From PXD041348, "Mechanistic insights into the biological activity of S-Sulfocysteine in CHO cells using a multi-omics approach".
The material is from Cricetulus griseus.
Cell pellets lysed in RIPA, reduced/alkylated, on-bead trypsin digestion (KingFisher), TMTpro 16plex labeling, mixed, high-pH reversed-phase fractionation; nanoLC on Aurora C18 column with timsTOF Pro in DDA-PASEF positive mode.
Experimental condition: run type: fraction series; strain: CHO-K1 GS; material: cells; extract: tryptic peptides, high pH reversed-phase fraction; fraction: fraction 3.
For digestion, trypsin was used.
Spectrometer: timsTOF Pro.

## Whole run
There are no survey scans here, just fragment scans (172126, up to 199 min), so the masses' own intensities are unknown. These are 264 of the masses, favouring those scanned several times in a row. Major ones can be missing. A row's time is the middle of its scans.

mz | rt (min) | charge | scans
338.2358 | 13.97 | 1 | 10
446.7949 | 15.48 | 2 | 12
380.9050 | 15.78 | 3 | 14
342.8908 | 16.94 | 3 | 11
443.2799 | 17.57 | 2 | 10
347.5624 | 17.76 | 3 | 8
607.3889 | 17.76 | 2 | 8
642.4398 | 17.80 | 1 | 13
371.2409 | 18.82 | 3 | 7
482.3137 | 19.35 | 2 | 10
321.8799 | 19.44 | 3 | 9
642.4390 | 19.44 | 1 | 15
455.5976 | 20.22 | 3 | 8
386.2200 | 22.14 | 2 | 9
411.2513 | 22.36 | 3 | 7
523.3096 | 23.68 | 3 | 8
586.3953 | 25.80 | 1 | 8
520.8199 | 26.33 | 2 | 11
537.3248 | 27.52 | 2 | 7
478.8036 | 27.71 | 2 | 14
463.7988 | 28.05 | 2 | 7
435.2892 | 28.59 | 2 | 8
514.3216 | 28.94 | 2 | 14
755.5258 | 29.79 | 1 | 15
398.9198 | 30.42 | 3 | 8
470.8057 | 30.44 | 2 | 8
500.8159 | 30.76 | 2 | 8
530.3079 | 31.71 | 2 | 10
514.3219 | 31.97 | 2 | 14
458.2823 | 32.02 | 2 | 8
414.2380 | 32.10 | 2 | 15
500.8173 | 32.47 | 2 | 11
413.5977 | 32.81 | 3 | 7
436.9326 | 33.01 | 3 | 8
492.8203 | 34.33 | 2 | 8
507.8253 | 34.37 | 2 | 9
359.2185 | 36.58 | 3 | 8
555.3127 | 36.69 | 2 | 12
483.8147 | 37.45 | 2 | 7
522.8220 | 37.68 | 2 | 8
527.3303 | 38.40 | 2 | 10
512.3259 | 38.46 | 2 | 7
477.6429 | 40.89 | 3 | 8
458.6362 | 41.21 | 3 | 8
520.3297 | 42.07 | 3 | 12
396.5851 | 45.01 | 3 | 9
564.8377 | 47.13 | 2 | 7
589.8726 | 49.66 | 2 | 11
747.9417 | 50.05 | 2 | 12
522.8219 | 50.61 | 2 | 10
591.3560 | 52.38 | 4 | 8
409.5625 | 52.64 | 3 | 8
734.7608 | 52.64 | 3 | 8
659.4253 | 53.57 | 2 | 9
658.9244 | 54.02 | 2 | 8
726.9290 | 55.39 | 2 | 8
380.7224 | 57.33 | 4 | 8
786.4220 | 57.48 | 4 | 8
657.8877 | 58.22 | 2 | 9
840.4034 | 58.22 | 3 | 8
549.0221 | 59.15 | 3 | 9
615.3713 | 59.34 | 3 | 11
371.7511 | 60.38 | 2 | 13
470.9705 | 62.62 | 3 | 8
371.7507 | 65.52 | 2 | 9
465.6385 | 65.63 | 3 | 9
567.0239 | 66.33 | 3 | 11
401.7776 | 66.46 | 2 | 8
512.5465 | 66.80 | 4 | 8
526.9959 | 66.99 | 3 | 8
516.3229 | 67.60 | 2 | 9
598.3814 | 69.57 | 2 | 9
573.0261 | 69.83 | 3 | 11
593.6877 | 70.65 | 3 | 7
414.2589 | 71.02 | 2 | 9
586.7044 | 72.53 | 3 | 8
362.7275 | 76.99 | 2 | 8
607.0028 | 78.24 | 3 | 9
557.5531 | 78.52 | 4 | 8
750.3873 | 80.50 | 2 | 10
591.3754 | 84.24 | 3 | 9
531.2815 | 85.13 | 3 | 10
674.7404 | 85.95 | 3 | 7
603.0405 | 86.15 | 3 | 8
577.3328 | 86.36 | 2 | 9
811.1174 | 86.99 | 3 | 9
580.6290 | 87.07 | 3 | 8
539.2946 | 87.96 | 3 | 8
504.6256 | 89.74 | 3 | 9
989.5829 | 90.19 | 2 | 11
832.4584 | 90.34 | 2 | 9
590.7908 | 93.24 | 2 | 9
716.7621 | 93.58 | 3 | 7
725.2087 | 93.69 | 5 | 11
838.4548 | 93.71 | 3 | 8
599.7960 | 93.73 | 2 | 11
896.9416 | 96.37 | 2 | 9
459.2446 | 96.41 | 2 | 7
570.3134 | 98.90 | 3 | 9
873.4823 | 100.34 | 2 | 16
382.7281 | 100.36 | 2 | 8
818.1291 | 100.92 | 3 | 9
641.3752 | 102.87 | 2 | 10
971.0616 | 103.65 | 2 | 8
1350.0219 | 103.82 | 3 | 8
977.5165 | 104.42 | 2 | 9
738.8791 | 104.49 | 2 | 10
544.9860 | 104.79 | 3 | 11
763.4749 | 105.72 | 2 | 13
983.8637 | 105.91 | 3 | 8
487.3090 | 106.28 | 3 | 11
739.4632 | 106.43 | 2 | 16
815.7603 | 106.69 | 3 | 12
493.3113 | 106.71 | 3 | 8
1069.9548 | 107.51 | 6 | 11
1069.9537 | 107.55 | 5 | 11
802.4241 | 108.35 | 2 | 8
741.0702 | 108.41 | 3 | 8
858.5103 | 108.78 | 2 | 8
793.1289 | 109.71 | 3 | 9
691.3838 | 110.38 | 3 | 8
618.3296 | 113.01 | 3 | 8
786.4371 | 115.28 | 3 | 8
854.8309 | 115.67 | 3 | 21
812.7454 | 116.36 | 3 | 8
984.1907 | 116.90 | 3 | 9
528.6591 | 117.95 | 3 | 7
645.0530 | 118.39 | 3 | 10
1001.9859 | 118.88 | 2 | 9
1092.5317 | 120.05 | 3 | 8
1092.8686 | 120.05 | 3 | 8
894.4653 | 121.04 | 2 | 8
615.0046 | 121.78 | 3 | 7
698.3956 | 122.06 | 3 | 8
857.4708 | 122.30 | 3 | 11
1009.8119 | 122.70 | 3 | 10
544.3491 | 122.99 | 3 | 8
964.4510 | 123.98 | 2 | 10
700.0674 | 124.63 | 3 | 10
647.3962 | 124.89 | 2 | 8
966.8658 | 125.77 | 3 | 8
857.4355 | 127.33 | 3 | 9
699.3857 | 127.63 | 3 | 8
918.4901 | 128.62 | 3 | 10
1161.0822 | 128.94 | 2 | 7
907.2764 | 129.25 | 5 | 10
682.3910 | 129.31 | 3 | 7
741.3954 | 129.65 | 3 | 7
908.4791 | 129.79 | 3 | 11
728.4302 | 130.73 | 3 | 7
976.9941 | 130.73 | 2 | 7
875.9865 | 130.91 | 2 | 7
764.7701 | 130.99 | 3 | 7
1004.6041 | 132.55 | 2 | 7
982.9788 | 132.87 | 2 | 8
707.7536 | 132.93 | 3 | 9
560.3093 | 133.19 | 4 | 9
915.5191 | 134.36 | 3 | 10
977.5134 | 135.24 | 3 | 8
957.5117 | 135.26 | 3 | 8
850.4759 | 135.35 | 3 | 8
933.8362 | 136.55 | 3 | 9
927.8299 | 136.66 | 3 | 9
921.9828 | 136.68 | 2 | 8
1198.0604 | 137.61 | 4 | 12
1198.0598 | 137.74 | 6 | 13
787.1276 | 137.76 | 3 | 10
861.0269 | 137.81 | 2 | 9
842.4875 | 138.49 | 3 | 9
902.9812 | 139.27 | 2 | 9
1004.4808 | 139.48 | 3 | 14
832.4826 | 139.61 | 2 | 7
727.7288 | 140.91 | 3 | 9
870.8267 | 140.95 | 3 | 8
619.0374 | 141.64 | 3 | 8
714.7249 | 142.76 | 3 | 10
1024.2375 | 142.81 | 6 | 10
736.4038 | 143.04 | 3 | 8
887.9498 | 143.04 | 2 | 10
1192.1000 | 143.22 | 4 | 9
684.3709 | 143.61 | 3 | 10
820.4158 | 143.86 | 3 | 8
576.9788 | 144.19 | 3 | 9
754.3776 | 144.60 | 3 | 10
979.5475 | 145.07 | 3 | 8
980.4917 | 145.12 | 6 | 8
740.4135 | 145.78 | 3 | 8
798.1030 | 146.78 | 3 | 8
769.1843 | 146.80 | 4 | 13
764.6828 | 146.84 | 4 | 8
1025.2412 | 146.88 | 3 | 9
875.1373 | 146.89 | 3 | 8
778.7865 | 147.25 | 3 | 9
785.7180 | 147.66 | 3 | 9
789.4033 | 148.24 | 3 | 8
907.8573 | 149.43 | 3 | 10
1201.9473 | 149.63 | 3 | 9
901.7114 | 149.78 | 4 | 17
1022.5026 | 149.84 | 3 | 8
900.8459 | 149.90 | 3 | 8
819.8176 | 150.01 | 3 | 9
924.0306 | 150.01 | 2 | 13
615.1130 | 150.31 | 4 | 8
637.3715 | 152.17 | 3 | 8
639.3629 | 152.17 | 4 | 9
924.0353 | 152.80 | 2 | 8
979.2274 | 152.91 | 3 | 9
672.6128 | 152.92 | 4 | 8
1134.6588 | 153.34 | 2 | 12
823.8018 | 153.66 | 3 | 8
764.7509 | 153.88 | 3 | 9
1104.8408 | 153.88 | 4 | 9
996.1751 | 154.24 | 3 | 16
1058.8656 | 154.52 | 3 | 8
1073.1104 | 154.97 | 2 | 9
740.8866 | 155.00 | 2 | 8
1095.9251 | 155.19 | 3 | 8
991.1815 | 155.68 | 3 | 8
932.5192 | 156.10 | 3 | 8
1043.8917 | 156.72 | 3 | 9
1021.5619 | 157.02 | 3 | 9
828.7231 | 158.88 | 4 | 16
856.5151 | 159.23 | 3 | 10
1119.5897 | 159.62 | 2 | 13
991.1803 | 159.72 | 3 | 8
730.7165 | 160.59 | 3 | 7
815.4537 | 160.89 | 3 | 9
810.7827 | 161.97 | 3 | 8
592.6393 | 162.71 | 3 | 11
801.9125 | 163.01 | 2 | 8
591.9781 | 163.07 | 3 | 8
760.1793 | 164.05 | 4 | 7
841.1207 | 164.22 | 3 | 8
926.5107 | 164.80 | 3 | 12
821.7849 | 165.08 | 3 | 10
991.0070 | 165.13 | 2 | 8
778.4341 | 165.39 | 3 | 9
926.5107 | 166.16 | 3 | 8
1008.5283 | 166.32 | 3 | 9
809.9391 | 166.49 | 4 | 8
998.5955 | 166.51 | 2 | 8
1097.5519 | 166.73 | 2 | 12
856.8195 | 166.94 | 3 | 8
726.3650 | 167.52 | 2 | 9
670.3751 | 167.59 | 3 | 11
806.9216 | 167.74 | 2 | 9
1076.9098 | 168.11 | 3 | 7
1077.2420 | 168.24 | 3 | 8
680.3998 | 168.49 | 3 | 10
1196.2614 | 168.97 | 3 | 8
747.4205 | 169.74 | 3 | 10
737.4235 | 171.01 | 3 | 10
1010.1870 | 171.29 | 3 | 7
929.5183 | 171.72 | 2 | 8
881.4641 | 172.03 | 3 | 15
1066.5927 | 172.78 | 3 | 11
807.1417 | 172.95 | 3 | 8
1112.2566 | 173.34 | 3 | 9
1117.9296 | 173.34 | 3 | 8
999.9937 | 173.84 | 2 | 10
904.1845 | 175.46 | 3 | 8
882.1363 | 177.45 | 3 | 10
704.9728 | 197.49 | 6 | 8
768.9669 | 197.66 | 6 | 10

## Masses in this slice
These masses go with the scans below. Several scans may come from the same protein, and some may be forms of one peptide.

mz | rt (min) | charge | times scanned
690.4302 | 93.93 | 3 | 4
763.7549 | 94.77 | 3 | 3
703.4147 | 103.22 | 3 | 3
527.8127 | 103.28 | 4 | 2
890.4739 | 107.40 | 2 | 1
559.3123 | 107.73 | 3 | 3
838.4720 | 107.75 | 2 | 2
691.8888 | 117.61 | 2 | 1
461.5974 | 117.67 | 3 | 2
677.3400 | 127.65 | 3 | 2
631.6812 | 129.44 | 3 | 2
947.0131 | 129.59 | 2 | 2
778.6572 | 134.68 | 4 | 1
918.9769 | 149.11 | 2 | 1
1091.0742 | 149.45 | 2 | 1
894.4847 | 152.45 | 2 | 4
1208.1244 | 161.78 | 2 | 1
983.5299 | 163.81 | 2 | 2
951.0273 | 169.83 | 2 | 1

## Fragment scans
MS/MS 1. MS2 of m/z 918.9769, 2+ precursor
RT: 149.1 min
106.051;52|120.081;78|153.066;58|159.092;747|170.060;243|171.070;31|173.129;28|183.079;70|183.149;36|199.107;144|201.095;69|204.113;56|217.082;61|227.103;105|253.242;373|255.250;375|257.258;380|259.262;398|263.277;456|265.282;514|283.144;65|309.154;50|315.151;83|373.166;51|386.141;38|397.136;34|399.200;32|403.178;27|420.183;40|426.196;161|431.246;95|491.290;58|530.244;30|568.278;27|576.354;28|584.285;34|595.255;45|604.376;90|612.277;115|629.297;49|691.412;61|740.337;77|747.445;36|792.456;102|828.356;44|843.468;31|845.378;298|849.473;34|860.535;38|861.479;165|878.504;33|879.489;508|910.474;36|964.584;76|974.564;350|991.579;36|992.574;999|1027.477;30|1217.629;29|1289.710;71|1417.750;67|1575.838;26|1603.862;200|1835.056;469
Interpreted peaks: y1 +S = 106.051, y3 +WQ = 420.183, y7 = 845.378, b1 +(tmtpro)-W = 491.290, b2 +L = 604.376, b3 +S = 691.412, b4 +T = 792.456, b5 +S = 879.489, b6 +I = 992.574, b9 +PEA = 1289.710, b10 +Q = 1417.750, b11 +W = 1603.862, y2-NH3 = 217.082, y4-H2O = 530.244, y7-NH3 = 828.356, y9-H2O = 1027.477, b5-H2O = 861.479, b6-H2O = 974.564, a6 = 964.584, a11 = 1575.838, precursor-NH3^2 = 910.474, PE-CO internal = 199.107, PE internal = 227.103, PEAQ internal = 426.196, PEAQW internal = 612.277, PEAQWQ internal = 740.337, immonium W = 159.092
First choice: (tmtpro)-WLSTSIPEAQWQS - almost certain, 99%
Source protein: Fatty acid synthase (Fasn, G3GXD7)

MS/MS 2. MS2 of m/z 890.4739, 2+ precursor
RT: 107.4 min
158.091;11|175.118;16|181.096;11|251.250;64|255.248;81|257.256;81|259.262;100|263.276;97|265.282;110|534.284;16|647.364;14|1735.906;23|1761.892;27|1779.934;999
Interpreted peaks: y1 +R = 175.118, b2 +(tmtpro)-ND = 534.284, b3 +I = 647.364, y1-NH3 = 158.091, precursor = 1779.934
First choice: (tmtpro)-NDIAATPTAAMPFR - about even, 60%
Source protein: Fatty acid synthase (Fasn, G3GXD7), if the peptide is right

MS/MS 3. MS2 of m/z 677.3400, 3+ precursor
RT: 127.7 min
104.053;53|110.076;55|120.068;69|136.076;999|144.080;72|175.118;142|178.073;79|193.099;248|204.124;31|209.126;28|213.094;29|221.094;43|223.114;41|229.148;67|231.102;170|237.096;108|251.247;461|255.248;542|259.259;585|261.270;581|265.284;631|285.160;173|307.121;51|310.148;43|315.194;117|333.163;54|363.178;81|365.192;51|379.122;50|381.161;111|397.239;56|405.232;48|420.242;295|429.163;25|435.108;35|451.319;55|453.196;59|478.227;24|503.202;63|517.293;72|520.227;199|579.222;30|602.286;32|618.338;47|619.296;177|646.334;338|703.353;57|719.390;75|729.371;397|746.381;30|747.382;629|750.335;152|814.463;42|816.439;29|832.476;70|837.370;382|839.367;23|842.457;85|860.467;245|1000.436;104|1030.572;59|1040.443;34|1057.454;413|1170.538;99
Interpreted peaks: y1 +R = 175.118, y4 +GC(cam)Q = 520.227, y5 +V = 619.296, y5^2 = 310.148, y6 +M = 750.335, y7 +S = 837.370, y8 +Y = 1000.436, y9 +G = 1057.454, y10 +L = 1170.538, b1 +(tmtpro)-D = 420.242, b2 +P = 517.293, b3 +E = 646.334, b4 +T = 747.382, b5 +L = 860.467, b7 +LG = 1030.572, y4-NH3 = 503.202, b4-H2O = 729.371, b5-H2O = 842.457, a3 = 618.338, a4 = 719.390, a5 = 832.476, immonium M = 104.053, immonium Y = 136.076
First choice: (tmtpro)-DPETLLGYSMVGC(cam)QR - almost certain, 99%
Source protein: Fatty acid synthase (Fasn, G3GXD7)

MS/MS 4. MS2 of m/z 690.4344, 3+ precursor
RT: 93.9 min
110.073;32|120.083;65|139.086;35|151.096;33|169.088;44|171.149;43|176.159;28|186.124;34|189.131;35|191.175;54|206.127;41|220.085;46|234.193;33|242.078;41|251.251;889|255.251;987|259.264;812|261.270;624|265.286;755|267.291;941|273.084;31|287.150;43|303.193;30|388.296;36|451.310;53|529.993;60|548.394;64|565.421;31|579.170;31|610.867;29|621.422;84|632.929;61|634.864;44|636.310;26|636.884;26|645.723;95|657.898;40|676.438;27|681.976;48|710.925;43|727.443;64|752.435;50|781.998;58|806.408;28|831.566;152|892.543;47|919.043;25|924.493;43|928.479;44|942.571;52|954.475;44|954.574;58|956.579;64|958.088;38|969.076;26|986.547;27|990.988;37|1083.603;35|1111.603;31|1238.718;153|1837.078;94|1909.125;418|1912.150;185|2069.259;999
Interpreted peaks: y1 +K(tmtpro) = 451.310, y3 +GI = 621.422, y5 +PL = 831.566, y7^2 +VK(tmtpro) = 681.976, y9^2 +EA = 781.998, b3 +(tmtpro)-SDE = 636.310, b5 +AV = 806.408, b6 +K(tmtpro) = 1238.718, b6-H2O^2 = 610.867, precursor = 2069.259
First choice: (tmtpro)-SDEAVK(tmtpro)PLGIK(tmtpro) - highly likely, 90%
Source protein: Fatty acid synthase (Fasn, G3GXD7)

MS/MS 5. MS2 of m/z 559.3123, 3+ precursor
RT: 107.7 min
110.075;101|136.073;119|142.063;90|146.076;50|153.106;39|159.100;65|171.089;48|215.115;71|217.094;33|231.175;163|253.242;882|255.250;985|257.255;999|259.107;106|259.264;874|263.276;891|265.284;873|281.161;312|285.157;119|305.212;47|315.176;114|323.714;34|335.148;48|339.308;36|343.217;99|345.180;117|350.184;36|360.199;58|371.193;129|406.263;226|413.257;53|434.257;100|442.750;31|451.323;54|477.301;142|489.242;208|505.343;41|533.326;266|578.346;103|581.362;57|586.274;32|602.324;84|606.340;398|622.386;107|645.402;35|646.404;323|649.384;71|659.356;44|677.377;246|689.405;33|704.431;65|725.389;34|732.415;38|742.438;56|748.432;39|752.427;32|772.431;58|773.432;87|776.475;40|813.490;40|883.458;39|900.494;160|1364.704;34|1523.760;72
Interpreted peaks: y3 +QGR = 360.199, y4 +E = 489.242, y5 +L = 602.324, y7 +GL = 772.431, y8 +Q = 900.494, b1 +(tmtpro)-T = 406.263, b2 +A = 477.301, b3 +E = 606.340, b4 +A = 677.377, y2-NH3 = 215.115, y8-NH3 = 883.458, b4-H2O = 659.356, a3 = 578.346, a4 = 649.384, tag ion = 305.212
First choice: (tmtpro)-TAEAVQGLLEQGR - almost certain, 99%
Source protein: Fatty acid synthase (Fasn, G3GXD7)

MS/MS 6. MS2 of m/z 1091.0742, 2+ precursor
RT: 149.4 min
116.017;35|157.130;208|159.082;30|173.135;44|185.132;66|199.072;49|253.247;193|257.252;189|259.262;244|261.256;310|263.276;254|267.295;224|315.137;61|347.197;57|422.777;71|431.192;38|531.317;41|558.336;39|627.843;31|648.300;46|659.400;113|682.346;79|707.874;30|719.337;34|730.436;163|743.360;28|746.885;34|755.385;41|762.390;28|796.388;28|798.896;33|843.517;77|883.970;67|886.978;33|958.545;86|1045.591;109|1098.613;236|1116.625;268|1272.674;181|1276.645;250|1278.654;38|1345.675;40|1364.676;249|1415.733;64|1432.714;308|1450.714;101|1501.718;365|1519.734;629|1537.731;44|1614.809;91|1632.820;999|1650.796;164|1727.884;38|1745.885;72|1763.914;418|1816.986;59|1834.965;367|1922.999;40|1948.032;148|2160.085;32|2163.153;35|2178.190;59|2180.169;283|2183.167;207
Interpreted peaks: y3 +LQS = 347.197, y5 +LA = 531.317, b4 = 659.400, b5 +A = 730.436, b6 +L = 843.517, b7 +D = 958.545, b8 +S = 1045.591, b9 +A = 1116.625, b10 +C(cam) = 1276.645, b12 +SS = 1450.714, b13 +S = 1537.731, b15 +LL = 1763.914, b16 +A = 1834.965, b17 +L = 1948.032, b9-H2O = 1098.613, b11-H2O = 1345.675, b12-H2O = 1432.714, b13-H2O = 1519.734, b14-H2O = 1632.820, b15-H2O = 1745.885
First choice: (tmtpro)-GPSIALDSAC(cam)SSSLLALQS - almost certain, 99%
Source protein: Fatty acid synthase (Fasn, G3GXD7)

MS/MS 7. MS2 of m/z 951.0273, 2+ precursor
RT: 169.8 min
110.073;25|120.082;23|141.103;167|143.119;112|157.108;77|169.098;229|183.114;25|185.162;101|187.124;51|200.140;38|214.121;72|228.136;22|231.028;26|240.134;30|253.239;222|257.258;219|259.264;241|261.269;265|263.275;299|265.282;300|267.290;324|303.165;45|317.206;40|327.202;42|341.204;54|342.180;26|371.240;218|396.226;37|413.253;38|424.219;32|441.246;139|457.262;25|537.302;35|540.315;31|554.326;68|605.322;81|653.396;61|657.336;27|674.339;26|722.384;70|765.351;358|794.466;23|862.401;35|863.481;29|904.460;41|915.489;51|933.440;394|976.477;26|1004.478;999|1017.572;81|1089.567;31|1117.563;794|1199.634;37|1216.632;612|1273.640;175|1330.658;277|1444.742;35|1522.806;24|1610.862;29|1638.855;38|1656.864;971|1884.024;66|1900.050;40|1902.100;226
Interpreted peaks: b3 +(tmtpro)-NGE = 605.322, b4 +C(cam) = 765.351, b5 +P = 862.401, b6 +A = 933.440, b7 +A = 1004.478, b8 +L = 1117.563, b9 +V = 1216.632, b10 +G = 1273.640, b11 +G = 1330.658, b14 +INV = 1656.864, b14-H2O = 1638.855, a7 = 976.477, a8 = 1089.567, PA-CO internal = 141.103, PA internal = 169.098, IN-CO internal = 200.140, IN internal = 228.136, PAA internal = 240.134, INV internal = 327.202
First choice: (tmtpro)-NGEC(cam)PAALVGGINVLL - almost certain, 99%
Source protein: Fatty acid synthase (Fasn, G3GXD7)

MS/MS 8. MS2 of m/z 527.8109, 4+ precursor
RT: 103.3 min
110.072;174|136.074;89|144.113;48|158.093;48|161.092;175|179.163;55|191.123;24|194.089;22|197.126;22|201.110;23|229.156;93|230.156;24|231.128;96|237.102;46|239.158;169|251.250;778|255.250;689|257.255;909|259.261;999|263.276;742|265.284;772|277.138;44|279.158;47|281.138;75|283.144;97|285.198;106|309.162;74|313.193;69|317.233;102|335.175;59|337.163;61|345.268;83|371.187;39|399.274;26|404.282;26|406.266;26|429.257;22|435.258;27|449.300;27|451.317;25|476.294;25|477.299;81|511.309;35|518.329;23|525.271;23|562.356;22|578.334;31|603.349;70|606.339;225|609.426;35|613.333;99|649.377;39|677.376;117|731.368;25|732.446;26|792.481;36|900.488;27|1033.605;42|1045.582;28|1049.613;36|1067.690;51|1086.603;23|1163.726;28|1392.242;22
Compared with scan 5, the neutral mass is about 432.30 Da heavier. Recurring here: that scan's b1, b2, b3 and b4.
Interpreted peaks: y1 +K(tmtpro) = 451.317, b1 +(tmtpro)-T = 406.266, b2 +A = 477.299, b3 +E = 606.339, b4 +A = 677.376, a2 = 449.300, a4 = 649.377
First choice: (tmtpro)-TAEAVQGLLEQGRK(tmtpro) - highly likely, 90%
Source protein: Fatty acid synthase (Fasn, G3GXD7)

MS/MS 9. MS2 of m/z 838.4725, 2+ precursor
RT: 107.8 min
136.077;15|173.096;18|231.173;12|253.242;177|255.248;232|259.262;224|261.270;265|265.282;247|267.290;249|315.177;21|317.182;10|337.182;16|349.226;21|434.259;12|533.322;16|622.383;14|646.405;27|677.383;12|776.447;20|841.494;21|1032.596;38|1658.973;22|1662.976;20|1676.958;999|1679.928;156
Interpreted peaks: b4 = 677.383, b5 +V = 776.447
First choice: (tmtpro)-TAEAVQGLLEQGR - about even, 60%
Source protein: Fatty acid synthase (Fasn, G3GXD7), if the peptide is right

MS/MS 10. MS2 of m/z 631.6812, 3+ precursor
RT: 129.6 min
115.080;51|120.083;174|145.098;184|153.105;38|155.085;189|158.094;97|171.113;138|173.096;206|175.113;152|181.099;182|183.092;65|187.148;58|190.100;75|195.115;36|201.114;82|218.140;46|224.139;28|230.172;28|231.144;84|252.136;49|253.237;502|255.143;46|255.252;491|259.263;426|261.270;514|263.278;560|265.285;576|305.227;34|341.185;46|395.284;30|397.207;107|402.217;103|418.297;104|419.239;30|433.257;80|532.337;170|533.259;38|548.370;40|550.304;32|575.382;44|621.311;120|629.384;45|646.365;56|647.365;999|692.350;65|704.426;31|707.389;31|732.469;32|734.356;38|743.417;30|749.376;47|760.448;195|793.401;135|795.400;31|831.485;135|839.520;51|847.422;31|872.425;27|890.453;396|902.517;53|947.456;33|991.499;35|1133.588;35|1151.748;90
Interpreted peaks: y3 +PFR = 419.239, y5 +AM = 621.311, y6 +A = 692.350, y7 +T = 793.401, y7^2 = 397.207, y8 +P = 890.453, y9 +T = 991.499, y11 +AA = 1133.588, b1 +(tmtpro)-L = 418.297, b2 +N = 532.337, b3 +D = 647.365, b4 +I = 760.448, b5 +A = 831.485, b6 +A = 902.517, y1-NH3 = 158.094, y3-NH3 = 402.217, y4-NH3 = 533.259, b4-NH3 = 743.417, immonium F = 120.083
First choice: (tmtpro)-LNDIAATPTAAMPFR - almost certain, 99%
Source protein: Fatty acid synthase (Fasn, G3GXD7)

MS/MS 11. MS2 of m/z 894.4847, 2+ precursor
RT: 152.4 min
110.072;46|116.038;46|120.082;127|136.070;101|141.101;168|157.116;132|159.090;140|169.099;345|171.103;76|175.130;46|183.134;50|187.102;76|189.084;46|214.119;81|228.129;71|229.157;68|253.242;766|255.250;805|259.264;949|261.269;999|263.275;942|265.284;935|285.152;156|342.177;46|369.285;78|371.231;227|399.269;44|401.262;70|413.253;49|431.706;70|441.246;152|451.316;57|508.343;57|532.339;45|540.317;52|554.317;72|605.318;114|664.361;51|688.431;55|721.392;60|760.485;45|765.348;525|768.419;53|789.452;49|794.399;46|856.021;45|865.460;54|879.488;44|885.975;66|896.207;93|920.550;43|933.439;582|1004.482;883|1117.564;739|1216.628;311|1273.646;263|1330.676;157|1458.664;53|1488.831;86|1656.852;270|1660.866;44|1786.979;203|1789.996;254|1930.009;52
Compared with scan 7, this peptide measures about 113.09 Da lighter. Recurring here: scan 7's b4, b6, b7, b8, b9, b10, b11 and b14.
Interpreted peaks: b3 +(tmtpro)-NGE = 605.318, b4 +C(cam) = 765.348, b6 +PA = 933.439, b7 +A = 1004.482, b8 +L = 1117.564, b9 +V = 1216.628, b10 +G = 1273.646, b11 +G = 1330.676, b14 +INV = 1656.852, precursor-NH3^2 = 885.975, VGG internal = 214.119, GGIN internal = 342.177
First choice: (tmtpro)-NGEC(cam)PAALVGGINVL - almost certain, 99%
Source protein: Fatty acid synthase (Fasn, G3GXD7)

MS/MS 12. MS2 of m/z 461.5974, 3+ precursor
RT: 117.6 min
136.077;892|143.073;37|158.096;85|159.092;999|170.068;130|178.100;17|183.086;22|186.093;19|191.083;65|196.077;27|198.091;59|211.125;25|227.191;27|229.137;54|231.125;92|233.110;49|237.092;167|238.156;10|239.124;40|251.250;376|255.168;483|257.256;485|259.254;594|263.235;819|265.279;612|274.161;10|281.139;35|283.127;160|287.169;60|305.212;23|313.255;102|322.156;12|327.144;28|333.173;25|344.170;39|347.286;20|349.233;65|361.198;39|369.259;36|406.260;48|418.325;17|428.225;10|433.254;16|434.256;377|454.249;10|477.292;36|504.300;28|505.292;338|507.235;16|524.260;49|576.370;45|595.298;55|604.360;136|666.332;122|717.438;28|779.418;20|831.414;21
Interpreted peaks: y2 +WR = 361.198, y3 +Y = 524.260, y4 +A = 595.298, y5 +A = 666.332, y6 +L = 779.418, b1 +(tmtpro)-E = 434.256, b2 +A = 505.292, b3 +V = 604.360, b4 +L = 717.438, y2-NH3 = 344.170, y3-NH3 = 507.235, a1 = 406.260, a3 = 576.370, immonium Y = 136.077, immonium W = 159.092, tag ion = 305.212
First choice: (tmtpro)-EAVLAAYWR - almost certain, 99%
Source protein: Fatty acid synthase (Fasn, G3GXD7)

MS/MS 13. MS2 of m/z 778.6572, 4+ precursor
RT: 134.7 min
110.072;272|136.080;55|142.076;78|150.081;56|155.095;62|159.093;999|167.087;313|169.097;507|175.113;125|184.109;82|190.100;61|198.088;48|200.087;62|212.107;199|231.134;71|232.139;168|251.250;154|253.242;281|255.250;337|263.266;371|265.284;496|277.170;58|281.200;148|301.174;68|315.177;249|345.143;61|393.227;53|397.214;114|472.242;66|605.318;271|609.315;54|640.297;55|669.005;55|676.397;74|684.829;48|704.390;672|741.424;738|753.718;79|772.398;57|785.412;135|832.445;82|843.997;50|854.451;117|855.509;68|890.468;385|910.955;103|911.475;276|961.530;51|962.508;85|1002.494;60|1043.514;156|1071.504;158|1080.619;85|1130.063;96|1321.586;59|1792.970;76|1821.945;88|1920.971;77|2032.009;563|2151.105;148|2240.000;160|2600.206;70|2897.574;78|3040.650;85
Interpreted peaks: y2 +GR = 232.139, y7 = 741.424, y10 +PEI = 1080.619, y19 = 2151.105, b3 +(tmtpro)-ENG = 605.318, b4 +V = 704.390, b5 +W = 890.468, b11^2 = 785.412, b13^2 +HN = 910.955, b15 +PN = 2032.009, a4 = 676.397, AP internal = 169.097, PNLHF internal = 609.315, immonium H = 110.072, immonium W = 159.093
First choice: (tmtpro)-ENGVWAPNLHFHNPNPEIPALLDGR - highly likely, 90%
Source protein: Fatty acid synthase (Fasn, G3GXD7)

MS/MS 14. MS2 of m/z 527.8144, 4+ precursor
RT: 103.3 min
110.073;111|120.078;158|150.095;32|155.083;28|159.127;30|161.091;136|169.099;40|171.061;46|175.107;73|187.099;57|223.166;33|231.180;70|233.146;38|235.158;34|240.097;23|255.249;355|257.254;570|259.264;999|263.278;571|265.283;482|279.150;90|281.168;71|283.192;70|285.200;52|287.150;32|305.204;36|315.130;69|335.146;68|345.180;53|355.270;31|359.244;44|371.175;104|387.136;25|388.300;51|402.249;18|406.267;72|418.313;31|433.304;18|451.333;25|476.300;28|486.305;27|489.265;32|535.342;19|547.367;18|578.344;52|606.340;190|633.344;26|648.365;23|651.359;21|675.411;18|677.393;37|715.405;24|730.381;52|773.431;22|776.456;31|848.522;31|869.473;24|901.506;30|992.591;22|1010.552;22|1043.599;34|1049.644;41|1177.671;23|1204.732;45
Against scan 5, the neutral mass is about 432.31 Da heavier. The peaks in common include that scan's b1 and b3. Shifted by that mass: that scan's y7 to 1204.732 (y8 here).
Interpreted peaks: y8 = 1204.732, y8^3 = 402.249, b1 +(tmtpro)-T = 406.267, b3 +AE = 606.340, b5 +AV = 776.456, a3 = 578.344
First choice: (tmtpro)-TAEAVQGLLEQGRK(tmtpro) - highly likely, 90%
Source protein: Fatty acid synthase (Fasn, G3GXD7)

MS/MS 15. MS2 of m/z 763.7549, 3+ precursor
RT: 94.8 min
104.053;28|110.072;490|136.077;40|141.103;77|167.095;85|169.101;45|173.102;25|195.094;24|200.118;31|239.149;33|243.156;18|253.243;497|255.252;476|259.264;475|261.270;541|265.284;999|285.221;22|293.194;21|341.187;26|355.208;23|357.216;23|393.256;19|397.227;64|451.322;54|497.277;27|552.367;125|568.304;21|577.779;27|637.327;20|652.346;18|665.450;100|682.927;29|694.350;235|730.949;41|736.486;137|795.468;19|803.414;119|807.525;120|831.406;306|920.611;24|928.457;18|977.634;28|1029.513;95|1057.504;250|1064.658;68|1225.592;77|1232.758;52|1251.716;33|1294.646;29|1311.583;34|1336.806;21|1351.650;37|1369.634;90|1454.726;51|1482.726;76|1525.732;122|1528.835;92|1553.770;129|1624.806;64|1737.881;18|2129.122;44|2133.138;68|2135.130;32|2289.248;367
Interpreted peaks: y1 +K(tmtpro) = 451.322, y2 +T = 552.367, y3 +L = 665.450, y4 +A = 736.486, y5 +A = 807.525, y6 +L = 920.611, y7 +G = 977.634, y8 +S = 1064.658, y10 +PA = 1232.758, b3 +(tmtpro)-SNM = 637.327, b4 +G = 694.350, b5 +H = 831.406, b6 +P = 928.457, b7 +E = 1057.504, b8^2 +P = 577.779, b9 +A = 1225.592, b11 +SG = 1369.634, b12 +L = 1482.726, b13 +A = 1553.770, b14 +A = 1624.806, b15 +L = 1737.881, b11-H2O = 1351.650, a5 = 803.414, a7 = 1029.513, a12 = 1454.726, precursor = 2289.248, immonium M = 104.053, immonium H = 110.072
First choice: (tmtpro)-SNMGHPEPASGLAALTK(tmtpro) - almost certain, 99%
Source protein: Fatty acid synthase (Fasn, G3GXD7)

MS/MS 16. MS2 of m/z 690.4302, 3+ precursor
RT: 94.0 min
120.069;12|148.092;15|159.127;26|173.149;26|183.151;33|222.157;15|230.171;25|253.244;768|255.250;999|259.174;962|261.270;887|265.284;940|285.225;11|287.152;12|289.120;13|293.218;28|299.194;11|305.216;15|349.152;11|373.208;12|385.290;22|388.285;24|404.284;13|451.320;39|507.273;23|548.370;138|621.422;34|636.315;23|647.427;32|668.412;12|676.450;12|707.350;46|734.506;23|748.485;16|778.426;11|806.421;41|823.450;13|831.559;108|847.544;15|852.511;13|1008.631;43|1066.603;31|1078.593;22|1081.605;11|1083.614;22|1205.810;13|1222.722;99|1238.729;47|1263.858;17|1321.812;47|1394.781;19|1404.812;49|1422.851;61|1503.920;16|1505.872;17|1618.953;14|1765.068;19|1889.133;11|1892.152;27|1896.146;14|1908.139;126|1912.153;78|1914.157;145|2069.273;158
The same precursor as scan 4 and at about the same time. Shared peaks include that scan's b3, b5, b6, y1, y3 and y5.
Interpreted peaks: y1 +K(tmtpro) = 451.320, y3 +GI = 621.422, y4 +L = 734.506, y5 +P = 831.559, y6 +K(tmtpro) = 1263.858, b2 +(tmtpro)-SD = 507.273, b3 +E = 636.315, b4 +A = 707.350, b5 +V = 806.421, b6 +K(tmtpro) = 1238.729, b9 +PLG = 1505.872, b10 +I = 1618.953, a5 = 778.426, precursor = 2069.273
First choice: (tmtpro)-SDEAVK(tmtpro)PLGIK(tmtpro) - highly likely, 90%
Source protein: Fatty acid synthase (Fasn, G3GXD7)

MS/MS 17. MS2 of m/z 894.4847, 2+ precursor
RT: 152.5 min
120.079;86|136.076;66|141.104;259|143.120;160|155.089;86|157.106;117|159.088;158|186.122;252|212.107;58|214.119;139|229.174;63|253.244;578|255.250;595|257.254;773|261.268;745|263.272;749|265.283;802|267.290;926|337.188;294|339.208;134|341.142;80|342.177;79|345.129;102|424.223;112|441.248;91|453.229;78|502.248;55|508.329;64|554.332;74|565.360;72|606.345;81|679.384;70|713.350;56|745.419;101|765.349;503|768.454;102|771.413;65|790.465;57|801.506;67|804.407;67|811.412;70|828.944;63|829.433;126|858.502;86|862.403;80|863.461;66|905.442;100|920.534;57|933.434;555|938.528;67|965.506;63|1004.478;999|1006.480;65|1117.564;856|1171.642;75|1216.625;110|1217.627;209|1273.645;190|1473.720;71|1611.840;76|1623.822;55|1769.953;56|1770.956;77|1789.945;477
The same precursor as scan 11 and at about the same time. Recurring here: scan 11's b4, b6, b7, b8, b9 and b10.
Interpreted peaks: b4 = 765.349, b5 +P = 862.403, b6 +A = 933.434, b7 +A = 1004.478, b8 +L = 1117.564, b9 +V = 1216.625, b10 +G = 1273.645, a6 = 905.442, VGG internal = 214.119, GGIN internal = 342.177
First choice: (tmtpro)-NGEC(cam)PAALVGGINVL - almost certain, 99%
Source protein: Fatty acid synthase (Fasn, G3GXD7)

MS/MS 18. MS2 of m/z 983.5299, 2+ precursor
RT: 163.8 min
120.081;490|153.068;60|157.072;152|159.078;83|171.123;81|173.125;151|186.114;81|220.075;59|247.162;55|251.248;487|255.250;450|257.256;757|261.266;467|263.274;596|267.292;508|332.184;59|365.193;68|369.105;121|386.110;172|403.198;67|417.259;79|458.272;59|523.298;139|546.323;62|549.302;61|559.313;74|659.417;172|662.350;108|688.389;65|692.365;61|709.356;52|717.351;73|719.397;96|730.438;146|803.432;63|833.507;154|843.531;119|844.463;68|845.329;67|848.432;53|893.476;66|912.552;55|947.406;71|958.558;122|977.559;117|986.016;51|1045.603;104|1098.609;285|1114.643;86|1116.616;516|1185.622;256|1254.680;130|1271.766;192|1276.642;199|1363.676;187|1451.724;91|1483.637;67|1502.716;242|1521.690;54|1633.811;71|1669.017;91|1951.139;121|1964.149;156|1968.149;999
Relative to scan 6, the neutral mass is about 215.09 Da lighter. Recurring here: that scan's b5, b6, b7, b8, b9 and b10.
Interpreted peaks: b3 +(tmtpro)-GPS = 546.323, b4 +I = 659.417, b5 +A = 730.438, b6 +L = 843.531, b7 +D = 958.558, b8 +S = 1045.603, b9 +A = 1116.616, b10 +C(cam) = 1276.642, b11 +S = 1363.676, b9-H2O = 1098.609
First choice: (tmtpro)-GPSIALDSAC(cam)SSSLLAL - almost certain, 99%
Source protein: Fatty acid synthase (Fasn, G3GXD7)

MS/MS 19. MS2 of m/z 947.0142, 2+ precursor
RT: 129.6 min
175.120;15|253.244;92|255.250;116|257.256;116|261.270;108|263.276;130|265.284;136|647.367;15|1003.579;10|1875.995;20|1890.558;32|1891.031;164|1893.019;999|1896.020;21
Interpreted peaks: y1 +R = 175.120, b3 +(tmtpro)-LND = 647.367, b7 = 1003.579, precursor = 1893.019
First choice: (tmtpro)-LNDIAATPTAAMPFR - about even, 60%
Source protein: Fatty acid synthase (Fasn, G3GXD7), if the peptide is right

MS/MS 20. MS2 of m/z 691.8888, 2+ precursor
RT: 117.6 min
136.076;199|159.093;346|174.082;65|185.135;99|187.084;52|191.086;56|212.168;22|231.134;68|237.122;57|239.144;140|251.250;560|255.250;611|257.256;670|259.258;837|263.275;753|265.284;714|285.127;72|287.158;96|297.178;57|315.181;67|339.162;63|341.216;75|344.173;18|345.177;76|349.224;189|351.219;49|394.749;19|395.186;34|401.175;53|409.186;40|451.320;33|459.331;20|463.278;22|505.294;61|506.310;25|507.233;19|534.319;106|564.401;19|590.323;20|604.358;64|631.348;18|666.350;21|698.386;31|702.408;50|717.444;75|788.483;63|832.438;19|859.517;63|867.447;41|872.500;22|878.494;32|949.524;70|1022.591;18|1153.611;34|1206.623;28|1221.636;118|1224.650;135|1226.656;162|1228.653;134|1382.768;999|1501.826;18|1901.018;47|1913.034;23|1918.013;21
The same neutral mass as scan 12, at another charge and at about the same time. Shared peaks include that scan's b2, b3 and b4.
Interpreted peaks: y7 = 878.494, y8 +A = 949.524, b2 +(tmtpro)-EA = 505.294, b3 +V = 604.358, b4 +L = 717.444, b5 +A = 788.483, b6 +A = 859.517, b7 +Y = 1022.591, y2-NH3 = 344.173, y3-NH3 = 507.233, precursor = 1382.768, immonium Y = 136.076, immonium W = 159.093
First choice: (tmtpro)-EAVLAAYWR - highly likely, 90%
Source protein: Fatty acid synthase (Fasn, G3GXD7)

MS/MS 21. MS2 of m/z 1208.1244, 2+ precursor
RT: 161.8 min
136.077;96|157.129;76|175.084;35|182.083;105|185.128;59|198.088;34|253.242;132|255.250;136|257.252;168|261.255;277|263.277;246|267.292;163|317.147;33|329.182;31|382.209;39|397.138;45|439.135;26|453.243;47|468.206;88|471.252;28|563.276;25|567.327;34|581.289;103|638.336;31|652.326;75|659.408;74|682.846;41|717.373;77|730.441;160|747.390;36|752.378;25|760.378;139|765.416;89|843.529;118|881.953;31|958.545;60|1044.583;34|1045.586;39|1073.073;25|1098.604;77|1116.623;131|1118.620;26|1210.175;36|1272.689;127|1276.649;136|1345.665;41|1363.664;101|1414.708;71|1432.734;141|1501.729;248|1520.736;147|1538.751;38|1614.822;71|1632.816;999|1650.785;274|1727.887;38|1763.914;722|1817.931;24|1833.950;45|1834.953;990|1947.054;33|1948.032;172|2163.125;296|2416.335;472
Against scan 6, the neutral mass is about 234.10 Da heavier. The peaks in common include that scan's b6, b7, b8, b9, b10, b15, b16 and b17. Moved by the same mass: scan 6's y3 to 581.289 (y5 here), y5 to 765.416 (y7 here).
Interpreted peaks: y1 +Y = 182.083, y4 +QSA = 468.206, y5 +L = 581.289, y6 +A = 652.326, y7 +L = 765.416, b4 = 659.408, b5 +A = 730.441, b6 +L = 843.529, b7 +D = 958.545, b8 +S = 1045.586, b9 +A = 1116.623, b10 +C(cam) = 1276.649, b11 +S = 1363.664, b15 = 1763.914, b16 +A = 1834.953, b17 +L = 1948.032, b19 +QS = 2163.125, y5-H2O = 563.276, y7-H2O = 747.390, b9-H2O = 1098.604, b11-H2O = 1345.665, b12-H2O = 1432.734, b14-H2O = 1632.816, IA internal = 185.128, LQS internal = 329.182, immonium Y = 136.077
First choice: (tmtpro)-GPSIALDSAC(cam)SSSLLALQSAY - almost certain, 99%
Source protein: Fatty acid synthase (Fasn, G3GXD7)

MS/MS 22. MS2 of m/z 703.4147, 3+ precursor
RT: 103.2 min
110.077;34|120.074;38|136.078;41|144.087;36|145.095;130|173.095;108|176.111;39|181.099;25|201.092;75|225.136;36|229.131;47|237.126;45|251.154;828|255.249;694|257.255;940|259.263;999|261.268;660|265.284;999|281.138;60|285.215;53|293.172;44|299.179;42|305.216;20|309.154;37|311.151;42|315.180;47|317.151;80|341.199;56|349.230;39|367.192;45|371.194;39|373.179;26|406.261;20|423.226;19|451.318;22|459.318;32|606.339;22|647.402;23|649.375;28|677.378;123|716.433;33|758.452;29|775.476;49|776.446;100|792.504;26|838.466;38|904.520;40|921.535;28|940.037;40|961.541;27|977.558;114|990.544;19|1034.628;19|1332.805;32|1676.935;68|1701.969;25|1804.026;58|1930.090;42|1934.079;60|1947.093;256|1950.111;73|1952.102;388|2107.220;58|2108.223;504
The same neutral mass as scan 14, in a different charge state and at about the same time. Recurring here: that scan's b1, b3 and b5.
Interpreted peaks: y1 +K(tmtpro) = 451.318, y4 +QGR = 792.504, y5 +E = 921.535, y6 +L = 1034.628, y9 +QGL = 1332.805, y10^2 +V = 716.433, b1 +(tmtpro)-T = 406.261, b3 +AE = 606.339, b4 +A = 677.378, b5 +V = 776.446, b6 +Q = 904.520, b7 +G = 961.541, y4-NH3 = 775.476, precursor = 2108.223, tag ion = 305.216
First choice: (tmtpro)-TAEAVQGLLEQGRK(tmtpro) - highly likely, 90%
Source protein: Fatty acid synthase (Fasn, G3GXD7)

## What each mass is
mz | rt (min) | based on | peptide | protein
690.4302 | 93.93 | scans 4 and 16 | (tmtpro)-SDEAVK(tmtpro)PLGIK(tmtpro) | Fasn
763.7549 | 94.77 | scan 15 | (tmtpro)-SNMGHPEPASGLAALTK(tmtpro) | Fasn
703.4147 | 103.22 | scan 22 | (tmtpro)-TAEAVQGLLEQGRK(tmtpro) | Fasn
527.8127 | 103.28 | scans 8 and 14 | (tmtpro)-TAEAVQGLLEQGRK(tmtpro) | Fasn
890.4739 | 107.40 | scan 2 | (tmtpro)-NDIAATPTAAMPFR (uncertain) | Fasn, if the peptide is right
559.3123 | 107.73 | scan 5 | (tmtpro)-TAEAVQGLLEQGR | Fasn
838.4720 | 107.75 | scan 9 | (tmtpro)-TAEAVQGLLEQGR (uncertain) | Fasn, if the peptide is right
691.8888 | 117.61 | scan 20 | (tmtpro)-EAVLAAYWR | Fasn
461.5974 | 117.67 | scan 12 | (tmtpro)-EAVLAAYWR | Fasn
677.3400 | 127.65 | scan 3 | (tmtpro)-DPETLLGYSMVGC(cam)QR | Fasn
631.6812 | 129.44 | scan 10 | (tmtpro)-LNDIAATPTAAMPFR | Fasn
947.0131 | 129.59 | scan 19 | (tmtpro)-LNDIAATPTAAMPFR (uncertain) | Fasn, if the peptide is right
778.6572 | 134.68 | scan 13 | (tmtpro)-ENGVWAPNLHFHNPNPEIPALLDGR | Fasn
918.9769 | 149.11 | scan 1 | (tmtpro)-WLSTSIPEAQWQS | Fasn
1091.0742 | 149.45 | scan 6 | (tmtpro)-GPSIALDSAC(cam)SSSLLALQS | Fasn
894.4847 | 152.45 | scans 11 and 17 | (tmtpro)-NGEC(cam)PAALVGGINVL | Fasn
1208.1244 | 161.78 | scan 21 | (tmtpro)-GPSIALDSAC(cam)SSSLLALQSAY | Fasn
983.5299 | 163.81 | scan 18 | (tmtpro)-GPSIALDSAC(cam)SSSLLAL | Fasn
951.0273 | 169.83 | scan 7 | (tmtpro)-NGEC(cam)PAALVGGINVLL | Fasn

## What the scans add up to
- Scans 1, 3, 4, 5, 6, 7, 8, 10, 11, 12, 13, 14, 15, 16, 17, 18, 20, 21 and 22: 14 peptides of Fatty acid synthase (Fasn, G3GXD7). These scans cover residues 123-137, 152-172, 177-192, 327-343, 349-373, 430-443, 454-468, 523-533, 598-606 and 712-724 of its 2503 residues. Scans 2, 9 and 19 may belong here too.